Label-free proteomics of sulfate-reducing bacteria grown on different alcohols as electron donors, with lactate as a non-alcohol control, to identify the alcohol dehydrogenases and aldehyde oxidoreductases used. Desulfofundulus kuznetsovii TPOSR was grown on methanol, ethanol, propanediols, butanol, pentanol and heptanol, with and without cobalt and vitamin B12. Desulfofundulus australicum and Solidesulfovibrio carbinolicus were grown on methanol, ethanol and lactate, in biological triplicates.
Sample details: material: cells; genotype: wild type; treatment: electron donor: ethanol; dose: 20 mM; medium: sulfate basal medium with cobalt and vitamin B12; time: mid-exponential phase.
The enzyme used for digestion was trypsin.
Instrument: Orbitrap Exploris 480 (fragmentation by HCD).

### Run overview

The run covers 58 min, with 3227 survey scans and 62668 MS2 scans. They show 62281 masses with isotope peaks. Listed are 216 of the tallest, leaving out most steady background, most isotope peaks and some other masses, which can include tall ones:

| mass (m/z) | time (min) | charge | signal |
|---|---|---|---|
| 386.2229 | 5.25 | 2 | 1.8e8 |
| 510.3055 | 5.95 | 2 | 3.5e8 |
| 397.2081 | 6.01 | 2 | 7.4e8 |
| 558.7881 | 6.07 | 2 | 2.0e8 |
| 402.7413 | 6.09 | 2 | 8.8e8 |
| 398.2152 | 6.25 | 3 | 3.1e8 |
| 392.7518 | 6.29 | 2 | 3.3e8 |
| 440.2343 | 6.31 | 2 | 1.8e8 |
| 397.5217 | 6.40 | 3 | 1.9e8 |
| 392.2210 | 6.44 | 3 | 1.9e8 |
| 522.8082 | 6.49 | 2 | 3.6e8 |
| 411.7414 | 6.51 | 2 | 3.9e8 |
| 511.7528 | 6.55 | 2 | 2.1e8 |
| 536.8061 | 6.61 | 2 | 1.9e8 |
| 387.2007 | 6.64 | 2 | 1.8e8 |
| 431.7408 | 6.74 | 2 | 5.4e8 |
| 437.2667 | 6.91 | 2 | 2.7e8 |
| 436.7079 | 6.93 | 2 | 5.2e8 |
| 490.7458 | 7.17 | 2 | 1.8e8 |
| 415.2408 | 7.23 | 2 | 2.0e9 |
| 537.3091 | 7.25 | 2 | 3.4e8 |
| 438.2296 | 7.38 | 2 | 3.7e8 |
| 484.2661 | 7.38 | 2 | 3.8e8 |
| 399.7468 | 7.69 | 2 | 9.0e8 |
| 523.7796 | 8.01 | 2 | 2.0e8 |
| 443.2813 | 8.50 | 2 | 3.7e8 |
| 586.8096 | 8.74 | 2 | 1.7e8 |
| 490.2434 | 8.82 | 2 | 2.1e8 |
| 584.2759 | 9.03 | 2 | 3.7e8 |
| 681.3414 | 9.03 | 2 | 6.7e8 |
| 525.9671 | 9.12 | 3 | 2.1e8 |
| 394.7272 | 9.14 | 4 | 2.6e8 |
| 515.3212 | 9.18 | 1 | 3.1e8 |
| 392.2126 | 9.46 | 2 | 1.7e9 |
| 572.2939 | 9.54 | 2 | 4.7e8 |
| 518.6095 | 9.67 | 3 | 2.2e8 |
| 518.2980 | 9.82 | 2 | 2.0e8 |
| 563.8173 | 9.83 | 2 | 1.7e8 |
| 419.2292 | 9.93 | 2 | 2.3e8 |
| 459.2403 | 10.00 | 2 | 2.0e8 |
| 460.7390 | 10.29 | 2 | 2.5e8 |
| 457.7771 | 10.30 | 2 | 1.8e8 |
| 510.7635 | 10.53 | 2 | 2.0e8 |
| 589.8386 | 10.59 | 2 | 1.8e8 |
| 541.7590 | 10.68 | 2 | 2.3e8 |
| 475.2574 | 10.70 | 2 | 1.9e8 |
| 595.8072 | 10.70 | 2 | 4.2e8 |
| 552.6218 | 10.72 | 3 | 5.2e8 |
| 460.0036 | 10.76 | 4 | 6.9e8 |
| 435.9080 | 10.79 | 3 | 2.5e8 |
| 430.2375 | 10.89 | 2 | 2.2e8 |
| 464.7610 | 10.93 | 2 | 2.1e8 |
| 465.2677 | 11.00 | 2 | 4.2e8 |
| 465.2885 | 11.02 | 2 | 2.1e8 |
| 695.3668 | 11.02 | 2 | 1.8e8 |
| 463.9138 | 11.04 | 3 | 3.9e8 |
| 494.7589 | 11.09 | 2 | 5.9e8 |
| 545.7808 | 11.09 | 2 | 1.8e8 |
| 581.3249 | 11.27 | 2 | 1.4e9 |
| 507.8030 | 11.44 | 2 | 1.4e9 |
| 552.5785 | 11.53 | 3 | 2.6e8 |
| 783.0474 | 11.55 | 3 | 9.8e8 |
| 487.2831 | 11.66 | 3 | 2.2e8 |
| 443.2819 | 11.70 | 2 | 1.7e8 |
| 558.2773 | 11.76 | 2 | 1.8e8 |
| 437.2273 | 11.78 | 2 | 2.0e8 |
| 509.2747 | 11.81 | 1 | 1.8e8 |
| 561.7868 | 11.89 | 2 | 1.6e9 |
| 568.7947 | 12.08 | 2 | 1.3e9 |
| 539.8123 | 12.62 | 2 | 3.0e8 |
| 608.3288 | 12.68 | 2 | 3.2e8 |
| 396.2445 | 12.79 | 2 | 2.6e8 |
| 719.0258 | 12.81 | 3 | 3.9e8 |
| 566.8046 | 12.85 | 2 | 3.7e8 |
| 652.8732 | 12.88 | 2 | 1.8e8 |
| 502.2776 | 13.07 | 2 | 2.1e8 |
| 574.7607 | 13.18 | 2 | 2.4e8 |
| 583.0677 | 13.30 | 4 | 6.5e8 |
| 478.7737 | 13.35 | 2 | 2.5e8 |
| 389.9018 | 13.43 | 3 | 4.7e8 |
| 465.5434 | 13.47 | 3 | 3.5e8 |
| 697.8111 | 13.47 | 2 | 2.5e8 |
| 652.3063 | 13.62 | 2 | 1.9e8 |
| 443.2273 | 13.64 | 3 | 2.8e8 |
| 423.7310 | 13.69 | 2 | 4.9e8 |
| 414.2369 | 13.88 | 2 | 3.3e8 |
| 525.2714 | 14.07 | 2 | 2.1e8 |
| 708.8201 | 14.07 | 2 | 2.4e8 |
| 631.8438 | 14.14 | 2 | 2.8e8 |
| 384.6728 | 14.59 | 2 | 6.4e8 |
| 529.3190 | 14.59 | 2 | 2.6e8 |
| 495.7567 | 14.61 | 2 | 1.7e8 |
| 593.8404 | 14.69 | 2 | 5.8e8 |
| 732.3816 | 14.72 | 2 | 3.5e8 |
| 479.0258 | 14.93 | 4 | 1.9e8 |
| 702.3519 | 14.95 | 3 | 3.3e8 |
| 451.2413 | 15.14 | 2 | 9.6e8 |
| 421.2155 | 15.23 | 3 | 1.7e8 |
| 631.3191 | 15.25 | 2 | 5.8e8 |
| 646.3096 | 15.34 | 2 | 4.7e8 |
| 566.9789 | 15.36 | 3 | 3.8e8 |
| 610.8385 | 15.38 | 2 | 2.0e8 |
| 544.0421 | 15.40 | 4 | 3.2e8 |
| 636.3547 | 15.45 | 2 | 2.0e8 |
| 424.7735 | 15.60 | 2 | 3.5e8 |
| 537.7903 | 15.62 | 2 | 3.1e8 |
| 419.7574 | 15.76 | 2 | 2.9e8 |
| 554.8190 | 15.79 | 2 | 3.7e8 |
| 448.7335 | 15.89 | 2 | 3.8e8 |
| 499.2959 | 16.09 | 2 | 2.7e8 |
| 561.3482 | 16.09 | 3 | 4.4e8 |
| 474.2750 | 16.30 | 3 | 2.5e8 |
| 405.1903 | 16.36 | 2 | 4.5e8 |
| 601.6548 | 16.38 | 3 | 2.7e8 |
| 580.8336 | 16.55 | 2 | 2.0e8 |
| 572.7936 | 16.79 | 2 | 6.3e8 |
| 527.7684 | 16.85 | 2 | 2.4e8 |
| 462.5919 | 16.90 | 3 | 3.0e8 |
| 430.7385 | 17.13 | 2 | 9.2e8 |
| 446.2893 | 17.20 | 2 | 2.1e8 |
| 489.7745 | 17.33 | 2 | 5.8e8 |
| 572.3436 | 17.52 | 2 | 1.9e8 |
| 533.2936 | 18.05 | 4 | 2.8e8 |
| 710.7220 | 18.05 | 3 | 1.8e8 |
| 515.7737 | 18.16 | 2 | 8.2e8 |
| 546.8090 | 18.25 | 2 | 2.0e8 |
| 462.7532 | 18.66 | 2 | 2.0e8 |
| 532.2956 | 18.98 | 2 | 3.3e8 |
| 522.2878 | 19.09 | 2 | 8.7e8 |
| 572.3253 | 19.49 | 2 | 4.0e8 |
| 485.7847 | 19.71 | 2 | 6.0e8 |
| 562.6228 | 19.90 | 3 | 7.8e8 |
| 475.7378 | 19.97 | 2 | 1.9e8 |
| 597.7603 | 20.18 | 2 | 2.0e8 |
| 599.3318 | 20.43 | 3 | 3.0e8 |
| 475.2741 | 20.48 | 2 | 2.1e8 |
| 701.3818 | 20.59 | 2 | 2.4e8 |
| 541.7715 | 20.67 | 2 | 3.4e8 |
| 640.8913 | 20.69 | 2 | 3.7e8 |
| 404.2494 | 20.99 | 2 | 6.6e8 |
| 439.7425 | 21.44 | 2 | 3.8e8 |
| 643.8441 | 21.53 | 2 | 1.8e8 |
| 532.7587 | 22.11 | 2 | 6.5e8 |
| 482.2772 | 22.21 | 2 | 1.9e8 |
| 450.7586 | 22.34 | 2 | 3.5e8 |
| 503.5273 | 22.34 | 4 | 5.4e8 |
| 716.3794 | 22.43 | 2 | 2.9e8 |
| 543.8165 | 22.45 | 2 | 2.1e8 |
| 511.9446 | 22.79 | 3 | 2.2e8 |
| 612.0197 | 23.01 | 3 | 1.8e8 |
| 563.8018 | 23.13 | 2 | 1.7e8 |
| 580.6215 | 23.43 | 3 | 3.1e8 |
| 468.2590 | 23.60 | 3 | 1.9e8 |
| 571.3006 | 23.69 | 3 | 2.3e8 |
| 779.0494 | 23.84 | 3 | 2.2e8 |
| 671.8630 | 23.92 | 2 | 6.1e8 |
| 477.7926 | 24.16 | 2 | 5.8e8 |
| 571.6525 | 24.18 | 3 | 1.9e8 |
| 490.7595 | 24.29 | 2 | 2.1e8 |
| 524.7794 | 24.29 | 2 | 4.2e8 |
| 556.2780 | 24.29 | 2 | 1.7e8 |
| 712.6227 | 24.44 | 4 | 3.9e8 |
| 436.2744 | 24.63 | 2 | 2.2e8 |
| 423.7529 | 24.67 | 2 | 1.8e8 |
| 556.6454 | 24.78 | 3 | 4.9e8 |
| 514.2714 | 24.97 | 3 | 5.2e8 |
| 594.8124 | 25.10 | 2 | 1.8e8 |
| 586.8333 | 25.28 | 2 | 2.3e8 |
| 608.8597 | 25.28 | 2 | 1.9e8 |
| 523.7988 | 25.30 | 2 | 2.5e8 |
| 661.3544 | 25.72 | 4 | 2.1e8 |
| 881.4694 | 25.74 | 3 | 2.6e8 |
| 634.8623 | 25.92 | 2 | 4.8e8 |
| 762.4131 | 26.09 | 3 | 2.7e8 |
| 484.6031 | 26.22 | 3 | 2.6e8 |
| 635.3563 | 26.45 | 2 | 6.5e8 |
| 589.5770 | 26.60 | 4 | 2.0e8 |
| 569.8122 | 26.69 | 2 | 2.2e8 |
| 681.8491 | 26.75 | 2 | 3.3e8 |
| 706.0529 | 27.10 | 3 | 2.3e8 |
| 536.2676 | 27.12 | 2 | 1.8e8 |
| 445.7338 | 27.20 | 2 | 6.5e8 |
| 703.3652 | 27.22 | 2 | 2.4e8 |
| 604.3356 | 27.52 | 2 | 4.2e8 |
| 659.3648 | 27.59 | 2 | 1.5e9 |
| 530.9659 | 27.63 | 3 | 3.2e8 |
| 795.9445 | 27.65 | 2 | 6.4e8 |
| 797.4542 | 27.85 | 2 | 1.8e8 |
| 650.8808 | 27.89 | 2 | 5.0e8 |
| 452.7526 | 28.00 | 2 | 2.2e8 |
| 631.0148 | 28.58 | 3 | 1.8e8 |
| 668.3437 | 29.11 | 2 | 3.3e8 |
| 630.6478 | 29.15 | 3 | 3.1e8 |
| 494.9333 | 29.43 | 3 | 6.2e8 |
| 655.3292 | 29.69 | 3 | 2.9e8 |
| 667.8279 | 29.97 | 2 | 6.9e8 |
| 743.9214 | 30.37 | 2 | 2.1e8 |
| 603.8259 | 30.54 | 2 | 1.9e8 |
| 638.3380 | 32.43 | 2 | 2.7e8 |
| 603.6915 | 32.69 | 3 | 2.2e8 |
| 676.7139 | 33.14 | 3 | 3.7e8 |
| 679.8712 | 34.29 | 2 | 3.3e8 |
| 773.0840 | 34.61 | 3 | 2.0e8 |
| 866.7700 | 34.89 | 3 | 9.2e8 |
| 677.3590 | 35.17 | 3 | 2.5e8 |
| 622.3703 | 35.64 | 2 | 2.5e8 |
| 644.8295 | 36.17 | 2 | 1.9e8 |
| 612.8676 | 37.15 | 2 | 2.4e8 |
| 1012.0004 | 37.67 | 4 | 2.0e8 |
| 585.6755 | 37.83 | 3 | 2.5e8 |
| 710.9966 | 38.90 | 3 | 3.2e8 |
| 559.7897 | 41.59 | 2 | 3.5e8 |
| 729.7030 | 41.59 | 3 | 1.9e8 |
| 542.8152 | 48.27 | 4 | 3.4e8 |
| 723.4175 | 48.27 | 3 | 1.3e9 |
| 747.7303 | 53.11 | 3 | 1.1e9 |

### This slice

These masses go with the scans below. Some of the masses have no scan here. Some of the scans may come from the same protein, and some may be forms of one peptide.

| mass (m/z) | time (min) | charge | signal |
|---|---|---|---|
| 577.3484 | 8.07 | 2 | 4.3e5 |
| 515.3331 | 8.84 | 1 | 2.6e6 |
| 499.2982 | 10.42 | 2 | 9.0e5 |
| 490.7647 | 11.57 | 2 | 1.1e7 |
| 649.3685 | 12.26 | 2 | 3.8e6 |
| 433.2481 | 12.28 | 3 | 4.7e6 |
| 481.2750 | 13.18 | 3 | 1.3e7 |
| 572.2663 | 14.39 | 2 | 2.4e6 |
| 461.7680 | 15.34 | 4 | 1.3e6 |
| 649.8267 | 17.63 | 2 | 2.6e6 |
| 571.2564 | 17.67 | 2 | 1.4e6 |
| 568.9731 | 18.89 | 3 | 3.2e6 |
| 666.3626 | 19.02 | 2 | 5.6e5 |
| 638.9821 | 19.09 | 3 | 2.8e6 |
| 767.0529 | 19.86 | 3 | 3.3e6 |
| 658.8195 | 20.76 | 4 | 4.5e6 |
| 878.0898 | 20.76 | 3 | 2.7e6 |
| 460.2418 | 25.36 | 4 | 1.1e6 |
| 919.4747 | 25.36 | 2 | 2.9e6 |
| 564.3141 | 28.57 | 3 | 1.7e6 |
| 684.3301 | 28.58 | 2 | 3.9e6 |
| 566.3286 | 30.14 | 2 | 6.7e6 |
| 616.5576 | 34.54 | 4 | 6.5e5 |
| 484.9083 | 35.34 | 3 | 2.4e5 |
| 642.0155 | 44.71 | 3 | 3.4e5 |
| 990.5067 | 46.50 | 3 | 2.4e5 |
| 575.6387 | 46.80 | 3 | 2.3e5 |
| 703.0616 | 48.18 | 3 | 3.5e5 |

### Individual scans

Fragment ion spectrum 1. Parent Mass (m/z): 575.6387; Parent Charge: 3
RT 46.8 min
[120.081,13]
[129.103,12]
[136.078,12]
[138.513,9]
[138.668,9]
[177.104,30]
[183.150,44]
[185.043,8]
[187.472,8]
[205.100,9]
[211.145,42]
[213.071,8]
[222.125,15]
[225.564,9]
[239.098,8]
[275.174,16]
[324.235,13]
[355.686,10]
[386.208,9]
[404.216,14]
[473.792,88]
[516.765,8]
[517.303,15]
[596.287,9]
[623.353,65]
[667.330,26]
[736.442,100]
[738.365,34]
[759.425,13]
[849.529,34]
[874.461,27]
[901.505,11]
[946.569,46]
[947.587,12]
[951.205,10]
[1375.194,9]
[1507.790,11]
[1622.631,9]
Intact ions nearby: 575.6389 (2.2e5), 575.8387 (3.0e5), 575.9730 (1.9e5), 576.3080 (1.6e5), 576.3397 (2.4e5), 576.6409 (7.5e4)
What each peak is: 129.10: y1-H2O; 275.17: y3; 386.21: y4-H2O; 404.22: y4; 517.30: y5; 596.29: b5; 667.33: b6; 738.37: b7; 759.43: y7; 874.46: y8
Top candidate: MHDVLAALDELLEAGK (confidence 0.99)
Source protein: Ribonuclease R (rnr, A0A4P6HIZ6, Solidesulfovibrio carbinolicus)

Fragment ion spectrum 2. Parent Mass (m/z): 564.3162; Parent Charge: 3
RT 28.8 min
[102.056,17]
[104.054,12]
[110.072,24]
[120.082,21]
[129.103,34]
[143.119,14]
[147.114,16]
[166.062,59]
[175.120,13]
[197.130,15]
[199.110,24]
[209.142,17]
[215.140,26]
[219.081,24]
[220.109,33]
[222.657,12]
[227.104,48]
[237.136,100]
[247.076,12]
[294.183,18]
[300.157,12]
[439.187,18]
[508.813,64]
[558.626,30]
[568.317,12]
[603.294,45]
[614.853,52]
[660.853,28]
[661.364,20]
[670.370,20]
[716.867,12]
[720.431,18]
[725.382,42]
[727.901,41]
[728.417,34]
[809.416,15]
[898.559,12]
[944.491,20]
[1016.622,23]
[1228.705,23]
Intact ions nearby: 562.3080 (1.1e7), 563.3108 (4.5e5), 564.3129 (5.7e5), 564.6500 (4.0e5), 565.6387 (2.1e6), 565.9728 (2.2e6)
What each peak is: 102.06: immonium E; 110.07: immonium H; 120.08: immonium F; 129.10: y1-H2O; 147.11: y1; 199.11: internal PE-CO; 209.14: a2; 227.10: internal PE; 237.14: b2; 294.18: y2; 439.19: internal PEPD; 508.81: y9^2+; 614.85: y11^2+; 670.37: y12-H2O^2+; 720.43: y6; 727.90: y13^2+; 1016.62: y9; 1228.71: y11
Top candidate: VHPEPDPAKLEALFK (confidence 0.90)
Source protein: Ribonuclease R (rnr, A0A4P6HIZ6, Solidesulfovibrio carbinolicus)

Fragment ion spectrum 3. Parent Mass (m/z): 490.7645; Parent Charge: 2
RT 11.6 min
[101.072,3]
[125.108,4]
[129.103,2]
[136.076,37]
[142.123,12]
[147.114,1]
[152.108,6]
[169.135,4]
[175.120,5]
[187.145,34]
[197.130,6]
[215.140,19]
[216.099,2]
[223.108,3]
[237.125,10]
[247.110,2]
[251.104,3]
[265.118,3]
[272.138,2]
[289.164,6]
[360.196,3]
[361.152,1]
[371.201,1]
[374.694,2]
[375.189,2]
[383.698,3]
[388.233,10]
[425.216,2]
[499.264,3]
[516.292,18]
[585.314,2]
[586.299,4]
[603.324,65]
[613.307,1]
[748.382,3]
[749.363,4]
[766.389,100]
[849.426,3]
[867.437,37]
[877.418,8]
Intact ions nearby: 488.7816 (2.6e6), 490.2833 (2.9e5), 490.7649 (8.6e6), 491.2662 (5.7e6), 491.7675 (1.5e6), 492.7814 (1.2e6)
What each peak is: 101.07: immonium Q; 136.08: immonium Y; 175.12: y1; 187.15: a2; 197.13: b2-H2O; 215.14: b2; 216.10: internal SQ; 223.11: internal YS-CO; 237.13: internal TY-CO; 247.11: internal TY-H2O; 251.10: internal YS; 265.12: internal TY; 272.14: y2-NH3; 289.16: y2; 360.20: b3-H2O; 374.69: y6-H2O^2+; 375.19: y6-NH3^2+; 383.70: y6^2+; 388.23: y3; 425.22: y7-H2O^2+; 499.26: y4-NH3; 516.29: y4; 585.31: y5-H2O; 586.30: y5-NH3; 603.32: y5; 748.38: y6-H2O; 749.36: y6-NH3; 766.39: y6; 849.43: y7-H2O; 867.44: y7
Top candidate: LTYSQVNR (confidence 0.99)
Source protein: Ribonuclease R (rnr, A0A4P6HIZ6, Solidesulfovibrio carbinolicus)

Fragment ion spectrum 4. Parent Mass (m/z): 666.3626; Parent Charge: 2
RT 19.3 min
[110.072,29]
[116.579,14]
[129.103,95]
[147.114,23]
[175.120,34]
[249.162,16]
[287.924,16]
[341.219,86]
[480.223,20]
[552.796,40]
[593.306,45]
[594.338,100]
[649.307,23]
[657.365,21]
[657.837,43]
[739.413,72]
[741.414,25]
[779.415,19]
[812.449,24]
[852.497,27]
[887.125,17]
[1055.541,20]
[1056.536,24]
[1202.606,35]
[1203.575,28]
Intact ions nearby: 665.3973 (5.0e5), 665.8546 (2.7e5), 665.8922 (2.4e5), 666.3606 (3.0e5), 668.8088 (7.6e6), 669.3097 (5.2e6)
What each peak is: 110.07: immonium H; 129.10: y1-H2O; 147.11: y1; 341.22: y3; 480.22: b4; 552.80: y10^2+; 593.31: b5; 657.37: precursor-H2O^2+; 657.84: precursor-NH3^2+; 739.41: y7; 852.50: y8
Top candidate: LNHDIPGPFPPK (confidence 0.90)
Source protein: Ribonuclease R (rnr, A0A4P6HIZ6, Solidesulfovibrio carbinolicus)

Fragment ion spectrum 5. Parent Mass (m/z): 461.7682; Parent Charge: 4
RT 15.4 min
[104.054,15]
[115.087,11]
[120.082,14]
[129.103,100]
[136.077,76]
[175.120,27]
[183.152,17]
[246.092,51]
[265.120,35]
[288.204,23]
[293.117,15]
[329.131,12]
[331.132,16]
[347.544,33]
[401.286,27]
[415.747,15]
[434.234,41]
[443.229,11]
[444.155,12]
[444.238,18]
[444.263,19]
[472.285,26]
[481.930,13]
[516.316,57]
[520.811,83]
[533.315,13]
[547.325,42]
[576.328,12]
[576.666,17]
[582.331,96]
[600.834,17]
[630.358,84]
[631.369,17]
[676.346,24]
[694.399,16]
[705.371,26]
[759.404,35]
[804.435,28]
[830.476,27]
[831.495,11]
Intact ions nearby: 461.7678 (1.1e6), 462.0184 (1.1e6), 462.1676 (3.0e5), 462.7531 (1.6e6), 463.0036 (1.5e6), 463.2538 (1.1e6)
What each peak is: 120.08: immonium F; 175.12: y1; 288.20: y2; 347.54: y9^3+; 401.29: y3; 415.75: y7^2+; 472.29: y8^2+; 481.93: b13^3+; 516.32: y4; 520.81: y9^2+; 533.32: y14^3+; 582.33: y15^3+; 600.83: b11^2+; 676.35: b6; 804.44: b7; 830.48: y7
Top candidate: VFRESGKPLGEKDLLR (confidence 0.99)
Source protein: Ribonuclease R (rnr, A0A4P6HIZ6, Solidesulfovibrio carbinolicus)

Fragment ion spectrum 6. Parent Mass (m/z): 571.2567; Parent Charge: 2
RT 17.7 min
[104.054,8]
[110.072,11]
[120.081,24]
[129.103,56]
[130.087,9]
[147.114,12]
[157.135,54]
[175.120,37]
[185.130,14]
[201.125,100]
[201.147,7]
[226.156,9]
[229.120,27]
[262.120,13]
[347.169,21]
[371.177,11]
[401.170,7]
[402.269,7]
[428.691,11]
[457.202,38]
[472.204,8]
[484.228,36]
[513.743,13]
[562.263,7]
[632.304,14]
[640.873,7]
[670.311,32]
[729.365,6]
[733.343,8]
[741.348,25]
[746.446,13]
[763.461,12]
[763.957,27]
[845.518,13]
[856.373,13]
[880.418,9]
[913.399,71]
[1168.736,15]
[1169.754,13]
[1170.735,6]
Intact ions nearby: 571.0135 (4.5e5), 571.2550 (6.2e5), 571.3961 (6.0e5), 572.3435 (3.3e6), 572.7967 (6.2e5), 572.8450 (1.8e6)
What each peak is: 110.07: immonium H; 175.12: y1; 201.13: a2; 229.12: b2; 347.17: y3; 371.18: y6^2+; 401.17: b4; 428.69: y7^2+; 457.20: y8^2+; 472.20: b5; 484.23: y4; 513.74: y9^2+; 670.31: y5; 741.35: y6; 856.37: y7; 913.40: y8
Top candidate: DLGDAWHGDR (confidence 0.99)
Source protein: Ribonuclease R (rnr, A0A4P6HIZ6, Solidesulfovibrio carbinolicus)

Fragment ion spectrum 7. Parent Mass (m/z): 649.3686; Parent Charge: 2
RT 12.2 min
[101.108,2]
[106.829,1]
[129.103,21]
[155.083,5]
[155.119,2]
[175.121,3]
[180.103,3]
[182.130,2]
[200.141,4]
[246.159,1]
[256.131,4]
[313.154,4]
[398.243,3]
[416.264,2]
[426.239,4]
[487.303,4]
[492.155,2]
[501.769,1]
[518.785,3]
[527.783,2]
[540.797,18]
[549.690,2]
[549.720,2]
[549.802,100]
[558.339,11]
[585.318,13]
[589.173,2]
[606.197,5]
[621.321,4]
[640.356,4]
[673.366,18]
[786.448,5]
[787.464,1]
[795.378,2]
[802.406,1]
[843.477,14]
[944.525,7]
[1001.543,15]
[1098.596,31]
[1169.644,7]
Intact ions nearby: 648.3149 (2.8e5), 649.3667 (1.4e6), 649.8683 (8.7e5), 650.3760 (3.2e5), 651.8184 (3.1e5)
What each peak is: 101.11: a1; 155.08: internal PG; 175.12: y1; 182.13: b2-H2O; 200.14: b2; 246.16: y2; 256.13: internal PGT; 313.15: internal PGTG; 416.26: y4; 426.24: internal PGTGI; 487.30: y5; 540.80: y12-H2O^2+; 549.80: y12^2+; 558.34: y6; 585.32: y13^2+; 640.36: precursor-H2O^2+; 673.37: y7; 786.45: y8; 843.48: y9; 944.53: y10; 1001.54: y11; 1098.60: y12; 1169.64: y13
Top candidate: KAPGTGIDAAAVAR (confidence 0.99)
Source protein: Ribonuclease R (rnr, A0A4P6HIZ6, Solidesulfovibrio carbinolicus)

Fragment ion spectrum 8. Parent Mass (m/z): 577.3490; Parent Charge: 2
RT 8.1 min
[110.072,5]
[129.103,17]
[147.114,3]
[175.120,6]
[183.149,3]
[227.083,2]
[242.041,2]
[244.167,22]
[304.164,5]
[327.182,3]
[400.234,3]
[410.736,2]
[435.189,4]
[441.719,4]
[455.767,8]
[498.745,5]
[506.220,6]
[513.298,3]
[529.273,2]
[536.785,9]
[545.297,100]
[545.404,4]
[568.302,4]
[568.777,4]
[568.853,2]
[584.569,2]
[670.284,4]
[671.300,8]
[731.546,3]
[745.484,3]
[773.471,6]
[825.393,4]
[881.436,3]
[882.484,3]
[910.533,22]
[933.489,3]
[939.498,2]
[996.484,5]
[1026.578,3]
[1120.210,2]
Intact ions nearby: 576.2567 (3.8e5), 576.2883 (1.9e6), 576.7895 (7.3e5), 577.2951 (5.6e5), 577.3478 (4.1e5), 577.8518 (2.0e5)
What each peak is: 110.07: immonium H; 129.10: y1-H2O; 147.11: y1; 244.17: y2; 400.23: b3; 455.77: b7^2+; 773.47: b6; 910.53: b7
Top candidate: RKDIFIHPK (confidence 0.60)
Source protein: Ribonuclease R (rnr, A0A4P6HIZ6, Solidesulfovibrio carbinolicus), if the peptide is right

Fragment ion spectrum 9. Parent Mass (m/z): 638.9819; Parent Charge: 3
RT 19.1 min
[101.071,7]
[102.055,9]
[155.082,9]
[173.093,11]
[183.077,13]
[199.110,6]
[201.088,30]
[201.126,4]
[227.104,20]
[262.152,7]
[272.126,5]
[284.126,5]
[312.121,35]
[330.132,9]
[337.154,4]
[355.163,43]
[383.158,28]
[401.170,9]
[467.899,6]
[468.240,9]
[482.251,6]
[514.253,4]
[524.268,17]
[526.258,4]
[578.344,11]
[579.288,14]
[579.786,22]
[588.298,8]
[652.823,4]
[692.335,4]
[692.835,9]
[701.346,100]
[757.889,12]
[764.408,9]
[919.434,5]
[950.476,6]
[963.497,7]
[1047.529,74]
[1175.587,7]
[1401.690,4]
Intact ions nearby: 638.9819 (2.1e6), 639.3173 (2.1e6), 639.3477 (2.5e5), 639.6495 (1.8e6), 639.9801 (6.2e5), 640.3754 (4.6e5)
What each peak is: 101.07: immonium Q; 102.06: a1; 155.08: internal PG; 173.09: a2; 183.08: b2-H2O; 199.11: internal PE-CO; 201.09: b2; 227.10: internal PE; 272.13: internal AEA; 284.13: internal PGE; 312.12: b3-H2O; 330.13: b3; 337.15: internal PEQ-H2O; 355.16: internal PEQ; 383.16: b4-H2O; 401.17: b4; 514.25: b5; 524.27: y10^2+; 578.34: y5; 579.29: y11-H2O^2+; 579.79: y11-NH3^2+; 588.30: y11^2+; 652.82: y12^2+; 692.34: y13-H2O^2+; 692.84: y13-NH3^2+; 701.35: y13^2+; 757.89: y14^2+; 764.41: y7; 950.48: y9; 1047.53: y10; 1175.59: y11; 1401.69: y13
Top candidate: EAEALPEQPGEADFAGRK (confidence 0.99)
Source protein: Ribonuclease R (rnr, A0A4P6HIZ6, Solidesulfovibrio carbinolicus)

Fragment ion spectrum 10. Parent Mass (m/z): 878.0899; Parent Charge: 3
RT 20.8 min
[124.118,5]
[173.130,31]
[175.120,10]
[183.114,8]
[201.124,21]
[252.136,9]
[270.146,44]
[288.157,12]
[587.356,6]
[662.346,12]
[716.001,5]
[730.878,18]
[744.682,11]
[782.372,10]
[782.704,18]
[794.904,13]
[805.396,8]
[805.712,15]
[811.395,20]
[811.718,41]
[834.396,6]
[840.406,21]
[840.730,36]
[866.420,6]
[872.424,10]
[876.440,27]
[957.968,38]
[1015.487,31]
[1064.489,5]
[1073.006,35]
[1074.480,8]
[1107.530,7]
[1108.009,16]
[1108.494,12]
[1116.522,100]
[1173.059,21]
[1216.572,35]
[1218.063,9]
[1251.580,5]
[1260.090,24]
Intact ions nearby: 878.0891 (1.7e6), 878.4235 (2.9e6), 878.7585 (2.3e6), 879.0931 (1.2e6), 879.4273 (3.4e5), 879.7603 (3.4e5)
What each peak is: 173.13: a2; 175.12: y1; 183.11: b2-H2O; 201.12: b2; 270.15: b3-H2O; 288.16: b3; 587.36: y5; 662.35: y11^2+; 730.88: y12^2+; 782.37: y19^3+; 782.70: y19^3+ iso1; 794.90: y13^2+; 872.42: precursor-NH3^3+; 876.44: y14^2+; 957.97: y15^2+; 1015.49: y16^2+; 1064.49: y17-NH3^2+; 1073.01: y17^2+; 1108.01: y18-NH3^2+; 1116.52: y18^2+; 1173.06: y19^2+; 1216.57: y20^2+; 1251.58: y21-NH3^2+; 1260.09: y21^2+
Top candidate: LSSLSDDYYQHNAERHELLGER (confidence 0.99)
Source protein: Ribonuclease R (rnr, A0A4P6HIZ6, Solidesulfovibrio carbinolicus)

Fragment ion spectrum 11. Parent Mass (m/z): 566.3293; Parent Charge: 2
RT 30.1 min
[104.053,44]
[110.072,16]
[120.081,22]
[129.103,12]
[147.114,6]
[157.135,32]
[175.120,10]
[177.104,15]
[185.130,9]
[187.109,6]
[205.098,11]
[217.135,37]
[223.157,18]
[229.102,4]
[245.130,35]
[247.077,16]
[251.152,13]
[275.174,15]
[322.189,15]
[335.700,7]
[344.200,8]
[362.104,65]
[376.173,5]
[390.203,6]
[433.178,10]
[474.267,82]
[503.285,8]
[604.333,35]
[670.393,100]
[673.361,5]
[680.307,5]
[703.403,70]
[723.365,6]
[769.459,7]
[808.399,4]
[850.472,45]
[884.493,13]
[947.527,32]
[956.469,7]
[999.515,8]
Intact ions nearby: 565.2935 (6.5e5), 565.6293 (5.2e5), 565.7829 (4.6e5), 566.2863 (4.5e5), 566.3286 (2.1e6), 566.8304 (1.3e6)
What each peak is: 120.08: immonium F; 129.10: y1-H2O; 147.11: y1; 157.14: a2; 185.13: b2; 217.14: internal PF-CO; 245.13: internal PF; 275.17: y3; 344.20: internal PFV; 390.20: y4; 474.27: y9^2+; 503.29: y5; 604.33: y6; 673.36: internal PFVTID; 703.40: y7; 850.47: y8; 947.53: y9
Top candidate: ALPFVTIDGAK (confidence 0.99)
Source protein: Ribonuclease R (rnr, A0A4P6HIZ6, Solidesulfovibrio carbinolicus)

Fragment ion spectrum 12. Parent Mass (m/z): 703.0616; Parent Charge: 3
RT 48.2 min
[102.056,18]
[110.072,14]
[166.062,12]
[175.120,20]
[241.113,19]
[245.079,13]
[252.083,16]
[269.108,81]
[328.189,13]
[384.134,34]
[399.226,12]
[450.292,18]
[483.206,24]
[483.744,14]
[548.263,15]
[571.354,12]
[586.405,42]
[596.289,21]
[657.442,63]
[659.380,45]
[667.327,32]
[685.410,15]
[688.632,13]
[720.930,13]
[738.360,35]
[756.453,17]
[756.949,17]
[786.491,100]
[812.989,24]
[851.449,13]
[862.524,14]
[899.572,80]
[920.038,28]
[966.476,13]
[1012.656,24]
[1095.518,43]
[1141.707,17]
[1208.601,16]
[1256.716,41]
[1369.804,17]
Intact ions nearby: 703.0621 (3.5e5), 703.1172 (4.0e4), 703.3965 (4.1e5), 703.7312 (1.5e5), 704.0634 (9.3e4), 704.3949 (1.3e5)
Compared with scan 1, this peptide measures about 382.27 Da heavier. The peaks in common include scan 1's b5, b6 and b7. Shifted by that mass: scan 1's y3 to 657.44 (y6 here), y4 to 786.49 (y7 here), y5 to 899.57 (y8 here), y7 to 1141.71 (y10 here), y8 to 1256.72 (y11 here).
What each peak is: 102.06: immonium E; 110.07: immonium H; 175.12: y1; 241.11: a2; 245.08: internal DE; 269.11: b2; 328.19: internal DVL; 384.13: b3; 399.23: internal DVLA; 450.29: y8^2+; 483.21: b4; 483.74: b9^2+; 548.26: b10^2+; 571.35: y10^2+; 586.41: y5; 596.29: b5; 657.44: y6; 659.38: y18^3+; 667.33: b6; 685.41: y12^2+; 720.93: y13^2+; 738.36: b7; 756.45: y14^2+; 756.95: y14^2+ iso1; 786.49: y7; 812.99: y15^2+; 851.45: b8; 862.52: y16^2+; 899.57: y8; 920.04: y17^2+; 966.48: b9; 1012.66: y9; 1095.52: b10; 1141.71: y10; 1208.60: b11; 1256.72: y11; 1369.80: y12
Top candidate: MHDVLAALDELLEAGKIIR (confidence 0.99)
Source protein: Ribonuclease R (rnr, A0A4P6HIZ6, Solidesulfovibrio carbinolicus)

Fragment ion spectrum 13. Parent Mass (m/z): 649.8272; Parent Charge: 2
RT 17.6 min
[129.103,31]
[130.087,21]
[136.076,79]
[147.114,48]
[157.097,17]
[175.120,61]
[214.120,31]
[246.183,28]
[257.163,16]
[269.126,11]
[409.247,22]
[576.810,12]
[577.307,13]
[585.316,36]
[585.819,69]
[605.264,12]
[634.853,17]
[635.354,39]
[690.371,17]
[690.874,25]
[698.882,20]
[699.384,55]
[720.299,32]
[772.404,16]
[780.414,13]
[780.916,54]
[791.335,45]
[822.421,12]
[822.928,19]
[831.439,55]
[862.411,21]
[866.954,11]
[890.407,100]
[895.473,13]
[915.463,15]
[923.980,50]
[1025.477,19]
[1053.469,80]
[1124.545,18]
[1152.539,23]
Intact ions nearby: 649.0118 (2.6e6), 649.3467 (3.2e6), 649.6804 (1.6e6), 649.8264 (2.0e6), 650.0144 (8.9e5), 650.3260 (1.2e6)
What each peak is: 129.10: y1-H2O; 130.09: y1-NH3; 136.08: immonium Y; 147.11: y1; 246.18: y2; 409.25: y3; 720.30: b6; 791.34: b7; 862.41: a8; 890.41: b8; 1025.48: a9; 1053.47: b9; 1124.55: a10; 1152.54: b10
Top candidate: ARDFDDAVYVK (confidence 0.99)
Source protein: Ribonuclease R (rnr, A0A4P6HIZ6, Solidesulfovibrio carbinolicus)

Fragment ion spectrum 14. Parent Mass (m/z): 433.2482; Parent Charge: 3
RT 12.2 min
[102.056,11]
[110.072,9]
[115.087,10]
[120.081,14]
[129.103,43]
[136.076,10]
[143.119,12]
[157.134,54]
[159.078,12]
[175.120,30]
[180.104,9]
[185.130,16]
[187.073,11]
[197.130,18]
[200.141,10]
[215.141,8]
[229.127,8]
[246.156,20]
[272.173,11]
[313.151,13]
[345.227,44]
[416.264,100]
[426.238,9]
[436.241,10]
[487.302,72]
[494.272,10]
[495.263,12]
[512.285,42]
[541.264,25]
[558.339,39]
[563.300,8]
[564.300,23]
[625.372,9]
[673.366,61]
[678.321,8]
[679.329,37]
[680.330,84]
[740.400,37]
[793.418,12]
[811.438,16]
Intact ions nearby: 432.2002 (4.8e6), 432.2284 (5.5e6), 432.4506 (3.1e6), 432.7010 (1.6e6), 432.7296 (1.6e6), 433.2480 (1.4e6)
Same neutral mass as scan 7, in a different charge state and at about the same time. The peaks in common include scan 7's b2, y1, y2, y4, y5, y6 and y7.
What each peak is: 159.08: internal GT; 175.12: y1; 187.07: internal DA; 200.14: b2; 246.16: y2; 313.15: internal PGTG; 345.23: y3; 416.26: y4; 426.24: internal PGTGI; 487.30: y5; 494.27: b6-H2O; 495.26: b6-NH3; 512.29: b6; 541.26: internal PGTGID; 558.34: y6; 625.37: b7; 673.37: y7; 740.40: b8; 793.42: b9-H2O; 811.44: b9
Top candidate: KAPGTGIDAAAVAR (confidence 0.99)
Source protein: Ribonuclease R (rnr, A0A4P6HIZ6, Solidesulfovibrio carbinolicus)

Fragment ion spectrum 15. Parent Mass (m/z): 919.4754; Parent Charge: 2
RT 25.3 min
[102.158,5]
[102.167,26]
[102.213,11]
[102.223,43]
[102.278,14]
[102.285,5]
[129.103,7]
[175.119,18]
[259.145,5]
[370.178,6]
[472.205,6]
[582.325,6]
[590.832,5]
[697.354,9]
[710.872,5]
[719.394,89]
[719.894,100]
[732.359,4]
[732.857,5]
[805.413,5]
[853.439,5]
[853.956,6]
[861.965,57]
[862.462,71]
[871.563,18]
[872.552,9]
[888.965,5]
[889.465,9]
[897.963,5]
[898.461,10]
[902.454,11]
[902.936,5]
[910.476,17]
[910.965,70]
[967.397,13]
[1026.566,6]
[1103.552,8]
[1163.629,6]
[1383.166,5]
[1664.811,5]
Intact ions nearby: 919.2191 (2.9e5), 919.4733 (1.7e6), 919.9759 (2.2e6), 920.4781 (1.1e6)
Against scan 6, the neutral mass is about 696.44 Da heavier. Recurring here: scan 6's b5 and y1. Moved by the same mass, divided by the ion's charge: scan 6's y6^2+ to 719.39 (y13^2+ here), y8^2+ to 805.41 (y15^2+ here), y9^2+ to 861.97 (y16^2+ here).
What each peak is: 175.12: y1; 259.15: y2-NH3; 472.21: b5; 582.33: y11-NH3^2+; 590.83: y11^2+; 710.87: y13-NH3^2+; 719.39: y13^2+; 719.89: y13^2+ iso1; 732.36: b14^2+; 732.86: b14^2+ iso1; 805.41: y15^2+; 853.44: y16-NH3^2+; 861.97: y16^2+; 862.46: y16^2+ iso1; 871.56: y8; 910.48: precursor-H2O^2+; 910.97: precursor-NH3^2+; 967.40: b9; 1026.57: y10-NH3; 1163.63: y11-NH3
Top candidate: DLGDAWHGDRVVAAVTR (confidence 0.99)
Source protein: Ribonuclease R (rnr, A0A4P6HIZ6, Solidesulfovibrio carbinolicus)

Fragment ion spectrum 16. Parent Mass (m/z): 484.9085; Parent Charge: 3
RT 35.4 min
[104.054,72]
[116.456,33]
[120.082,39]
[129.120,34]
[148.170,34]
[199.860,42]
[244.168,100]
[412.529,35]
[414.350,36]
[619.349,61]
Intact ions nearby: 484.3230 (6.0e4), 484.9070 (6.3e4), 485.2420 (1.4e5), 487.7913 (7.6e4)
What each peak is: 104.05: immonium M; 120.08: immonium F; 244.17: y2; 619.35: y5
Top candidate: HTMSFMVDFLPK (confidence 0.60)
Source protein: Ribonuclease R (rnr, A0A4P6HIZ6, Solidesulfovibrio carbinolicus), if the peptide is right

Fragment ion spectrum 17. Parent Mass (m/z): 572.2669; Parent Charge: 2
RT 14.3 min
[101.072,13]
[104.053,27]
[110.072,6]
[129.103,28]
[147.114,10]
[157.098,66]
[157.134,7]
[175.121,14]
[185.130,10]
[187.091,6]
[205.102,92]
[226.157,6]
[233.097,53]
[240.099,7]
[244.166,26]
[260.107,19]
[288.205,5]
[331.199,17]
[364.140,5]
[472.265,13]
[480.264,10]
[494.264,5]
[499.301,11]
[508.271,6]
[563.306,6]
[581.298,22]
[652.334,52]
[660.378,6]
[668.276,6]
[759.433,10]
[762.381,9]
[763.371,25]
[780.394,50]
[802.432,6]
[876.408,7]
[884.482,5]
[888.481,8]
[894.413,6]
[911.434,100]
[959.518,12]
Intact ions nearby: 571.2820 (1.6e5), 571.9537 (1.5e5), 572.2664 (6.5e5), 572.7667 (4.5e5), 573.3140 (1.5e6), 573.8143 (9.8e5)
What each peak is: 101.07: immonium Q; 104.05: immonium M; 129.10: y1-H2O; 147.11: y1; 205.10: a2; 226.16: y2-H2O; 233.10: b2; 244.17: y2; 260.11: internal MQ; 331.20: y3; 364.14: b3; 494.26: y4; 581.30: y5; 652.33: y6; 762.38: y7-H2O; 763.37: y7-NH3; 780.39: y7; 894.41: y8-NH3; 911.43: y8
Top candidate: TMMQASYSPK (confidence 0.99)
Source protein: Ribonuclease R (rnr, A0A4P6HIZ6, Solidesulfovibrio carbinolicus)

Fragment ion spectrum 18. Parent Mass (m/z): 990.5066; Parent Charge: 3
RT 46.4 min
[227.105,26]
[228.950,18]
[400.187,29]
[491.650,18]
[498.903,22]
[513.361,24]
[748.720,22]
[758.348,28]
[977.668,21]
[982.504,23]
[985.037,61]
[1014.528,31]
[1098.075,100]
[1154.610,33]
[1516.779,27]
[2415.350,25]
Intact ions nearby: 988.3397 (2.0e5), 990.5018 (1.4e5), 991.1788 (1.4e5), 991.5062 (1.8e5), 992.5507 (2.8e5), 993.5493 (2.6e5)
What each peak is: 227.11: internal PE; 400.19: b4; 513.36: y4; 758.35: b7-NH3; 985.04: y17^2+; 1014.53: y9; 1098.08: y19^2+; 1154.61: y20^2+; 1516.78: y13
Top candidate: GNLDFDLPEPEILFNLQGEAEDIRPK (confidence 0.90)
Source protein: Ribonuclease R (rnr, A0A4P6HIZ6, Solidesulfovibrio carbinolicus)

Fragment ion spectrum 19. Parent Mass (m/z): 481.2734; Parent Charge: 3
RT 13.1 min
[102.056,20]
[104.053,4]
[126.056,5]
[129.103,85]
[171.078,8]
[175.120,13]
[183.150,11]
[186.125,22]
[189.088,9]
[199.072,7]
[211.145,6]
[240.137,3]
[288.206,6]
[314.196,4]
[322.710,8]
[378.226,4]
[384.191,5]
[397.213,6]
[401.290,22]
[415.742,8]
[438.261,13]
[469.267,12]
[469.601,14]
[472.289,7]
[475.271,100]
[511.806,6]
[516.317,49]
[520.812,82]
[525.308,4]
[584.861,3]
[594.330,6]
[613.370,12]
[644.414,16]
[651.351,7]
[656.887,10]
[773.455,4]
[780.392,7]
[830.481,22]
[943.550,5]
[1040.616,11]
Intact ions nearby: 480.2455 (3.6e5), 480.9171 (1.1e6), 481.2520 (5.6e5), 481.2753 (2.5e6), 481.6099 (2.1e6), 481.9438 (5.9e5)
Compared with scan 5, this peptide measures about 402.25 Da lighter. Shared peaks include that scan's y1, y2, y3, y4, y7, y7^2+, y8^2+ and y9^2+.
What each peak is: 102.06: a1; 175.12: y1; 183.15: internal PL-CO; 186.13: internal GK; 189.09: a2; 199.07: b2-H2O; 211.15: internal PL; 288.21: y2; 314.20: y5-NH3^2+; 322.71: y5^2+; 378.23: y6-H2O^2+; 384.19: b4-H2O; 397.21: internal PLGE; 401.29: y3; 415.74: y7^2+; 438.26: y12^3+; 472.29: y8^2+; 475.27: precursor-H2O^3+; 511.81: y9-H2O^2+; 516.32: y4; 520.81: y9^2+; 525.31: internal PLGEK; 584.86: y10^2+; 594.33: b6-H2O; 613.37: y11^2+; 644.41: y5; 651.35: b7-H2O; 656.89: y12^2+; 773.46: y6; 780.39: b8-H2O; 830.48: y7; 1040.62: y9
Top candidate: ESGKPLGEKDLLR (confidence 0.99)
Source protein: Ribonuclease R (rnr, A0A4P6HIZ6, Solidesulfovibrio carbinolicus)

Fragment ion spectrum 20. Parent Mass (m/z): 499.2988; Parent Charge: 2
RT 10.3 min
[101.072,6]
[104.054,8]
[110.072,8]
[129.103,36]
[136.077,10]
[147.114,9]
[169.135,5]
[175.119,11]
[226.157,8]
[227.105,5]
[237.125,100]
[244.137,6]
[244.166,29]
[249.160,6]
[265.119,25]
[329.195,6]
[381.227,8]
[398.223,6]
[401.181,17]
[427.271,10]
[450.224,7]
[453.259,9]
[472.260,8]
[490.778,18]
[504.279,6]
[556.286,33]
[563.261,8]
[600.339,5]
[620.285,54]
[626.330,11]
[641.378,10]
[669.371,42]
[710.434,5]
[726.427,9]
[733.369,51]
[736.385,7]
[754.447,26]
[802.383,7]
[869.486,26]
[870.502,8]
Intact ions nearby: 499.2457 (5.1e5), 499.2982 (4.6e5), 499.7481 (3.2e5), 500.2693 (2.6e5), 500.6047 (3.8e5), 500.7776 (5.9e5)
What each peak is: 110.07: immonium H; 129.10: y1-H2O; 147.11: y1; 226.16: y2-H2O; 227.11: b2-NH3; 244.17: y2; 381.23: y3; 490.78: precursor-NH3^2+; 504.28: b4; 600.34: b5-NH3; 641.38: y5; 754.45: y6; 869.49: y7
Top candidate: KDIFIHPK (confidence 0.99)
Source protein: Ribonuclease R (rnr, A0A4P6HIZ6, Solidesulfovibrio carbinolicus)

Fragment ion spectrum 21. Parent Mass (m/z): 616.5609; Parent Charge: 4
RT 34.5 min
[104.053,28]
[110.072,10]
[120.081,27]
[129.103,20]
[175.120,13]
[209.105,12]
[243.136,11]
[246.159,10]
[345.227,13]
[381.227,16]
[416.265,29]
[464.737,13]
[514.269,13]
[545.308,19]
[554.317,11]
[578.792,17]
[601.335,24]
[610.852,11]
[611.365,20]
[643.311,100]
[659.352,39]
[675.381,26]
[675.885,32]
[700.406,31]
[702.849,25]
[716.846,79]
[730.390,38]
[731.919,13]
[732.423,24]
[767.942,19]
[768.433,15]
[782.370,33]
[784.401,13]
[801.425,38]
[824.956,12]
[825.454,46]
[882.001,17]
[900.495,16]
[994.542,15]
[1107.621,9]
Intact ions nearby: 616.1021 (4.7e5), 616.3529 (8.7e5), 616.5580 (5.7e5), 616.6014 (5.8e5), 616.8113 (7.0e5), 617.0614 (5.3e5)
What each peak is: 104.05: immonium M; 110.07: immonium H; 120.08: immonium F; 175.12: y1; 209.11: b2; 246.16: y2; 345.23: y3; 416.27: y4; 464.74: b8^2+; 514.27: b9^2+; 545.31: y5; 578.79: b10^2+; 643.31: b11^2+; 659.35: y6; 716.85: b12^2+; 730.39: y7; 782.37: b13^2+; 784.40: y8-NH3; 801.43: y8; 900.50: y9
Top candidate: AHHFGHQLVEEFMVAANEAVAR (confidence 0.99)
Source protein: Ribonuclease R (rnr, A0A4P6HIZ6, Solidesulfovibrio carbinolicus)
Another precursor seems to contribute: TKQATAVLDALELLDGEKIAPHK, charge 4, m/z 616.10; its peaks: 381.23: y3; 601.34: b6; 700.41: b7; 994.54: y9; 1107.62: y10

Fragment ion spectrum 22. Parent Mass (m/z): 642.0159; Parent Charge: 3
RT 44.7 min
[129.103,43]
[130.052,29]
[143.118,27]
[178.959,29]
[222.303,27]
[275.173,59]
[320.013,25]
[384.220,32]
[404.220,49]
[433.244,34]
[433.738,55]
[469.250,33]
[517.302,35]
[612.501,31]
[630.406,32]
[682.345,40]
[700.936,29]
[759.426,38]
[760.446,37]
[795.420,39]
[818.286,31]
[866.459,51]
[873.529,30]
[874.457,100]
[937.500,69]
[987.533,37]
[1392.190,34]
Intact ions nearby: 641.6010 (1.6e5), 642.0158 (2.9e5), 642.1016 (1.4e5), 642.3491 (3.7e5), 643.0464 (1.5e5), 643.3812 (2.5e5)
Relative to scan 1, the neutral mass is about 199.13 Da heavier. Recurring here: scan 1's y3, y4, y5, y7 and y8. Shifted by that mass: that scan's b5 to 795.42 (b7 here), b6 to 866.46 (b8 here), b7 to 937.50 (b9 here).
What each peak is: 129.10: y1-H2O; 275.17: y3; 404.22: y4; 433.74: b8^2+; 469.25: b9^2+; 517.30: y5; 682.35: b6; 759.43: y7; 795.42: b7; 866.46: b8; 874.46: y8; 937.50: b9; 987.53: y9
Top candidate: AKMHDVLAALDELLEAGK (confidence 0.99)
Source protein: Ribonuclease R (rnr, A0A4P6HIZ6, Solidesulfovibrio carbinolicus)

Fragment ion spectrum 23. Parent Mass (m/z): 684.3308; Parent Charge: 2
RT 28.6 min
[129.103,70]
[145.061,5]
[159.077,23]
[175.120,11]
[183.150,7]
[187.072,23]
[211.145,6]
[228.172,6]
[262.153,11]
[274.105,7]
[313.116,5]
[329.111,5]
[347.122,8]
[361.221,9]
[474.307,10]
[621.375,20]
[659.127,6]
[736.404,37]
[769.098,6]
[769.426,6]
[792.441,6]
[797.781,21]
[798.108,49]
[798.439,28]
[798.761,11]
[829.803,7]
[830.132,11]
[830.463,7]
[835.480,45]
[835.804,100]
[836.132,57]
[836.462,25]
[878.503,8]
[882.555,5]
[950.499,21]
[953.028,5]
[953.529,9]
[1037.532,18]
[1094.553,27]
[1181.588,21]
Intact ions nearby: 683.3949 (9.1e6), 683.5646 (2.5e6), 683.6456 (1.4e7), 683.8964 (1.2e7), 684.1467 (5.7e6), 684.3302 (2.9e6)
What each peak is: 159.08: a2; 175.12: y1; 187.07: b2; 262.15: y2; 274.11: b3; 313.12: b4-H2O; 347.12: internal SGSD; 361.22: y3; 474.31: y4; 621.38: y5; 736.40: y6; 950.50: y8; 1037.53: y9; 1094.55: y10; 1181.59: y11
Top candidate: DASGSDVDFLVSR (confidence 0.99)
Source protein: Ribonuclease R (rnr, A0A4P6HIZ6, Solidesulfovibrio carbinolicus)

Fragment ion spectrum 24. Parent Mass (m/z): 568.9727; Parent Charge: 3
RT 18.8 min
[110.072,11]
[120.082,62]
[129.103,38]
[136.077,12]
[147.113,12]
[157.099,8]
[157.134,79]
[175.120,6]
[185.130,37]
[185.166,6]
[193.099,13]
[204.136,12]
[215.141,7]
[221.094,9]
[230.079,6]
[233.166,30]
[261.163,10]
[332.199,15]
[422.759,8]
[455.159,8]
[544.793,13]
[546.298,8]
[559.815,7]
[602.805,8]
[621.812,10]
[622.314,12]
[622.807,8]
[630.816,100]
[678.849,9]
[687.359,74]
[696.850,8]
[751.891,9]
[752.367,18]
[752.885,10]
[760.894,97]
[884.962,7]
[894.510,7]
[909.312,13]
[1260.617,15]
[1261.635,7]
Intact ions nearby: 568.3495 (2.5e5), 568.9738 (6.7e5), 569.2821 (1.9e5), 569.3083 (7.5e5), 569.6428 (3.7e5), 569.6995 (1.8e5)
What each peak is: 120.08: immonium F; 129.10: y1-H2O; 147.11: y1; 157.13: a2; 185.13: b2; 204.14: y2; 233.17: internal LF-CO; 261.16: internal LF; 332.20: b3; 422.76: y7^2+; 544.79: y9^2+; 621.81: y11-H2O^2+; 622.31: y11-H2O^2+ iso1; 630.82: y11^2+; 678.85: y12-NH3^2+; 687.36: y12^2+; 751.89: y13-H2O^2+; 760.89: y13^2+; 1260.62: y11
Top candidate: ALFLGDEDERKNLGK (confidence 0.99)
Source protein: Ribonuclease R (rnr, A0A4P6HIZ6, Solidesulfovibrio carbinolicus)

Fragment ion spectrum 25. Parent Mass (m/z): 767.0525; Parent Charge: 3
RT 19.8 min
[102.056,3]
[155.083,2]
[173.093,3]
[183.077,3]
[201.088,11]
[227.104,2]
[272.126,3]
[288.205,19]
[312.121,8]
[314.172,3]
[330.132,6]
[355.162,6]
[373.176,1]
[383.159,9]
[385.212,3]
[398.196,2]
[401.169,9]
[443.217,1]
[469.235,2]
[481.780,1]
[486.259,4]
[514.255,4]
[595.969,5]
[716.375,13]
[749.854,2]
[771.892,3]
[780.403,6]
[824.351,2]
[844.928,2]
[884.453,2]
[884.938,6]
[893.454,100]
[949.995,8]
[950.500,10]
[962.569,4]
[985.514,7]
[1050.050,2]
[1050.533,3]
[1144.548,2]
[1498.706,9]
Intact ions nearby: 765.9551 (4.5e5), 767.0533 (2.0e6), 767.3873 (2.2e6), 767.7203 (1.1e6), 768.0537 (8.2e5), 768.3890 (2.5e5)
Against scan 9, the neutral mass is about 384.21 Da heavier. Recurring here: that scan's b2, b3, b4 and b5. Moved by the same mass, divided by the ion's charge: scan 9's y10^2+ to 716.38 (y13^2+ here), y11^2+ to 780.40 (y14^2+ here), y12^2+ to 844.93 (y15^2+ here), y13^2+ to 893.45 (y16^2+ here), y14^2+ to 950.00 (y17^2+ here).
What each peak is: 102.06: a1; 155.08: internal PG; 173.09: a2; 183.08: b2-H2O; 201.09: b2; 227.10: internal PE; 272.13: internal AEA; 288.21: y2; 312.12: b3-H2O; 314.17: internal EAL; 330.13: b3; 355.16: internal PEQ; 373.18: a4; 383.16: b4-H2O; 385.21: internal AEAL; 401.17: b4; 481.78: y8^2+; 486.26: a5; 514.26: b5; 716.38: y13^2+; 771.89: y14-NH3^2+; 780.40: y14^2+; 844.93: y15^2+; 884.45: y16-H2O^2+; 884.94: y16-NH3^2+; 893.45: y16^2+; 950.00: y17^2+; 950.50: y17^2+ iso1; 985.51: y18^2+
Top candidate: EAEALPEQPGEADFAGRKDLR (confidence 0.90)
Source protein: Ribonuclease R (rnr, A0A4P6HIZ6, Solidesulfovibrio carbinolicus)

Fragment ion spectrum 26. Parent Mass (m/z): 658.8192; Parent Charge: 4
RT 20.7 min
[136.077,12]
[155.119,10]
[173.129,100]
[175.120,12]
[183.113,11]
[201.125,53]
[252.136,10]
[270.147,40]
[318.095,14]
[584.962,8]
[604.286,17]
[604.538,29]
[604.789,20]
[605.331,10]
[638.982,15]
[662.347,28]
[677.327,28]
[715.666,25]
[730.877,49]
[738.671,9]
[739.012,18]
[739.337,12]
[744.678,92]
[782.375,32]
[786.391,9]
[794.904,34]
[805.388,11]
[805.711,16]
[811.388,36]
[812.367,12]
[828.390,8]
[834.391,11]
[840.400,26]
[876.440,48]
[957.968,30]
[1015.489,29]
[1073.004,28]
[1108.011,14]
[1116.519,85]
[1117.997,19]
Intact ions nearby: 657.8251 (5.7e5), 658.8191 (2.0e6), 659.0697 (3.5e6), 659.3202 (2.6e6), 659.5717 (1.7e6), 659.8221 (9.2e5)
Same neutral mass as scan 10, at another charge and at about the same time. Shared peaks include scan 10's y12^2+, y13^2+, y14^2+, y15^2+, y16^2+, y17^2+, y18^2+ and y19^3+.
What each peak is: 136.08: immonium Y; 173.13: a2; 175.12: y1; 183.11: b2-H2O; 201.13: b2; 270.15: b3-H2O; 318.10: internal SDD; 605.33: y10^2+; 638.98: y15^3+; 662.35: y11^2+; 677.33: y16^3+; 715.67: y17^3+; 730.88: y12^2+; 744.68: y18^3+; 782.38: y19^3+; 786.39: y13-NH3^2+; 794.90: y13^2+; 811.39: y20^3+; 812.37: b14^2+; 840.40: y21^3+; 876.44: y14^2+; 957.97: y15^2+; 1015.49: y16^2+; 1073.00: y17^2+; 1108.01: y18-NH3^2+; 1116.52: y18^2+
Top candidate: LSSLSDDYYQHNAERHELLGER (confidence 0.99)
Source protein: Ribonuclease R (rnr, A0A4P6HIZ6, Solidesulfovibrio carbinolicus)

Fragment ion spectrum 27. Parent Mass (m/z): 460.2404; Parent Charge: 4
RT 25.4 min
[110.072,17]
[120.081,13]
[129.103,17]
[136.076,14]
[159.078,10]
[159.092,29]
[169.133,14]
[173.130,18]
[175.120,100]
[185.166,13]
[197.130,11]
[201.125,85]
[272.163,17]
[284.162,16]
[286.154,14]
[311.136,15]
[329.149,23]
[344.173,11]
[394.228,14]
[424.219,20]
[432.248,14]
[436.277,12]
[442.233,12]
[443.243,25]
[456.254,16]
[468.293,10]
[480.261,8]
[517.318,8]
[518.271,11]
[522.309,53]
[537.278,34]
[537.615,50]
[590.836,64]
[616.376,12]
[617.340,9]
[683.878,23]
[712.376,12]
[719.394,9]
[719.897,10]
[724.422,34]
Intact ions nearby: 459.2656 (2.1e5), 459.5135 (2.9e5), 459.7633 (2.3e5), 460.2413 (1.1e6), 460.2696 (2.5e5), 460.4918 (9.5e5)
Same neutral mass as scan 15, in a different charge state and at about the same time. Recurring here: that scan's y1, y11^2+ and y13^2+.
What each peak is: 110.07: immonium H; 159.09: immonium W; 175.12: y1; 201.13: a2; 272.16: internal AVT; 394.23: y11^3+; 436.28: y8^2+; 456.25: y12^3+; 517.32: y5; 518.27: y14^3+; 522.31: y10^2+; 537.28: y15^3+; 537.62: y15^3+ iso1; 590.84: y11^2+; 616.38: y6; 683.88: y12^2+; 719.39: y13^2+; 719.90: y13^2+ iso1
Top candidate: DLGDAWHGDRVVAAVTR (confidence 0.99)
Source protein: Ribonuclease R (rnr, A0A4P6HIZ6, Solidesulfovibrio carbinolicus)

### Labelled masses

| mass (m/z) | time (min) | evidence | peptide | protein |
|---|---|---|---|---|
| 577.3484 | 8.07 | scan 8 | RKDIFIHPK (uncertain) | rnr, if the peptide is right |
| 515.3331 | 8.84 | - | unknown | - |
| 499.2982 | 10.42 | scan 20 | KDIFIHPK | rnr |
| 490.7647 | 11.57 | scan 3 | LTYSQVNR | rnr |
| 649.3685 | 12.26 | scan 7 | KAPGTGIDAAAVAR | rnr |
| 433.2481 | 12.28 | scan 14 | KAPGTGIDAAAVAR | rnr |
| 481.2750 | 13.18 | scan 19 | ESGKPLGEKDLLR | rnr |
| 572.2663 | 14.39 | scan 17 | TMMQASYSPK | rnr |
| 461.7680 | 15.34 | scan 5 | VFRESGKPLGEKDLLR | rnr |
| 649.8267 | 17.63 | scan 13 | ARDFDDAVYVK | rnr |
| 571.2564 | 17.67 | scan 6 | DLGDAWHGDR | rnr |
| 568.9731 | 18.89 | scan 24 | ALFLGDEDERKNLGK | rnr |
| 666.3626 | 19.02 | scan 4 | LNHDIPGPFPPK | rnr |
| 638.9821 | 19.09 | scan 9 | EAEALPEQPGEADFAGRK | rnr |
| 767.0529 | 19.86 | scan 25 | EAEALPEQPGEADFAGRKDLR | rnr |
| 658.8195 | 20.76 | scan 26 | LSSLSDDYYQHNAERHELLGER | rnr |
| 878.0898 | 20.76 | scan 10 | LSSLSDDYYQHNAERHELLGER | rnr |
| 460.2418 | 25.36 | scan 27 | DLGDAWHGDRVVAAVTR | rnr |
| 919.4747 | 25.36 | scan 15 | DLGDAWHGDRVVAAVTR | rnr |
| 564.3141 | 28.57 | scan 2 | VHPEPDPAKLEALFK | rnr |
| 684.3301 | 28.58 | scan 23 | DASGSDVDFLVSR | rnr |
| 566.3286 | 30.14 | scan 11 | ALPFVTIDGAK | rnr |
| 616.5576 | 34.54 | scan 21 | AHHFGHQLVEEFMVAANEAVAR | rnr |
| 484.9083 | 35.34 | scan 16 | HTMSFMVDFLPK (uncertain) | rnr, if the peptide is right |
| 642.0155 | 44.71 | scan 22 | AKMHDVLAALDELLEAGK | rnr |
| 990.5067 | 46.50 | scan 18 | GNLDFDLPEPEILFNLQGEAEDIRPK | rnr |
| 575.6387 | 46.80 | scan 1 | MHDVLAALDELLEAGK | rnr |
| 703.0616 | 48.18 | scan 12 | MHDVLAALDELLEAGKIIR | rnr |

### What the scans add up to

- Scans 1, 2, 3, 4, 5, 6, 7, 9, 10, 11, 12, 13, 14, 15, 17, 18, 19, 20, 21, 22, 23, 24, 25, 26 and 27: 22 peptides of Ribonuclease R (rnr, A0A4P6HIZ6, Solidesulfovibrio carbinolicus). These scans cover residues 12-41, 48-68, 104-128, 231-242, 246-288, 382-404, 427-474, 487-501, 527-539, 544-553 and 666-687 of its 738 residues. Scans 8 and 16 may belong here too.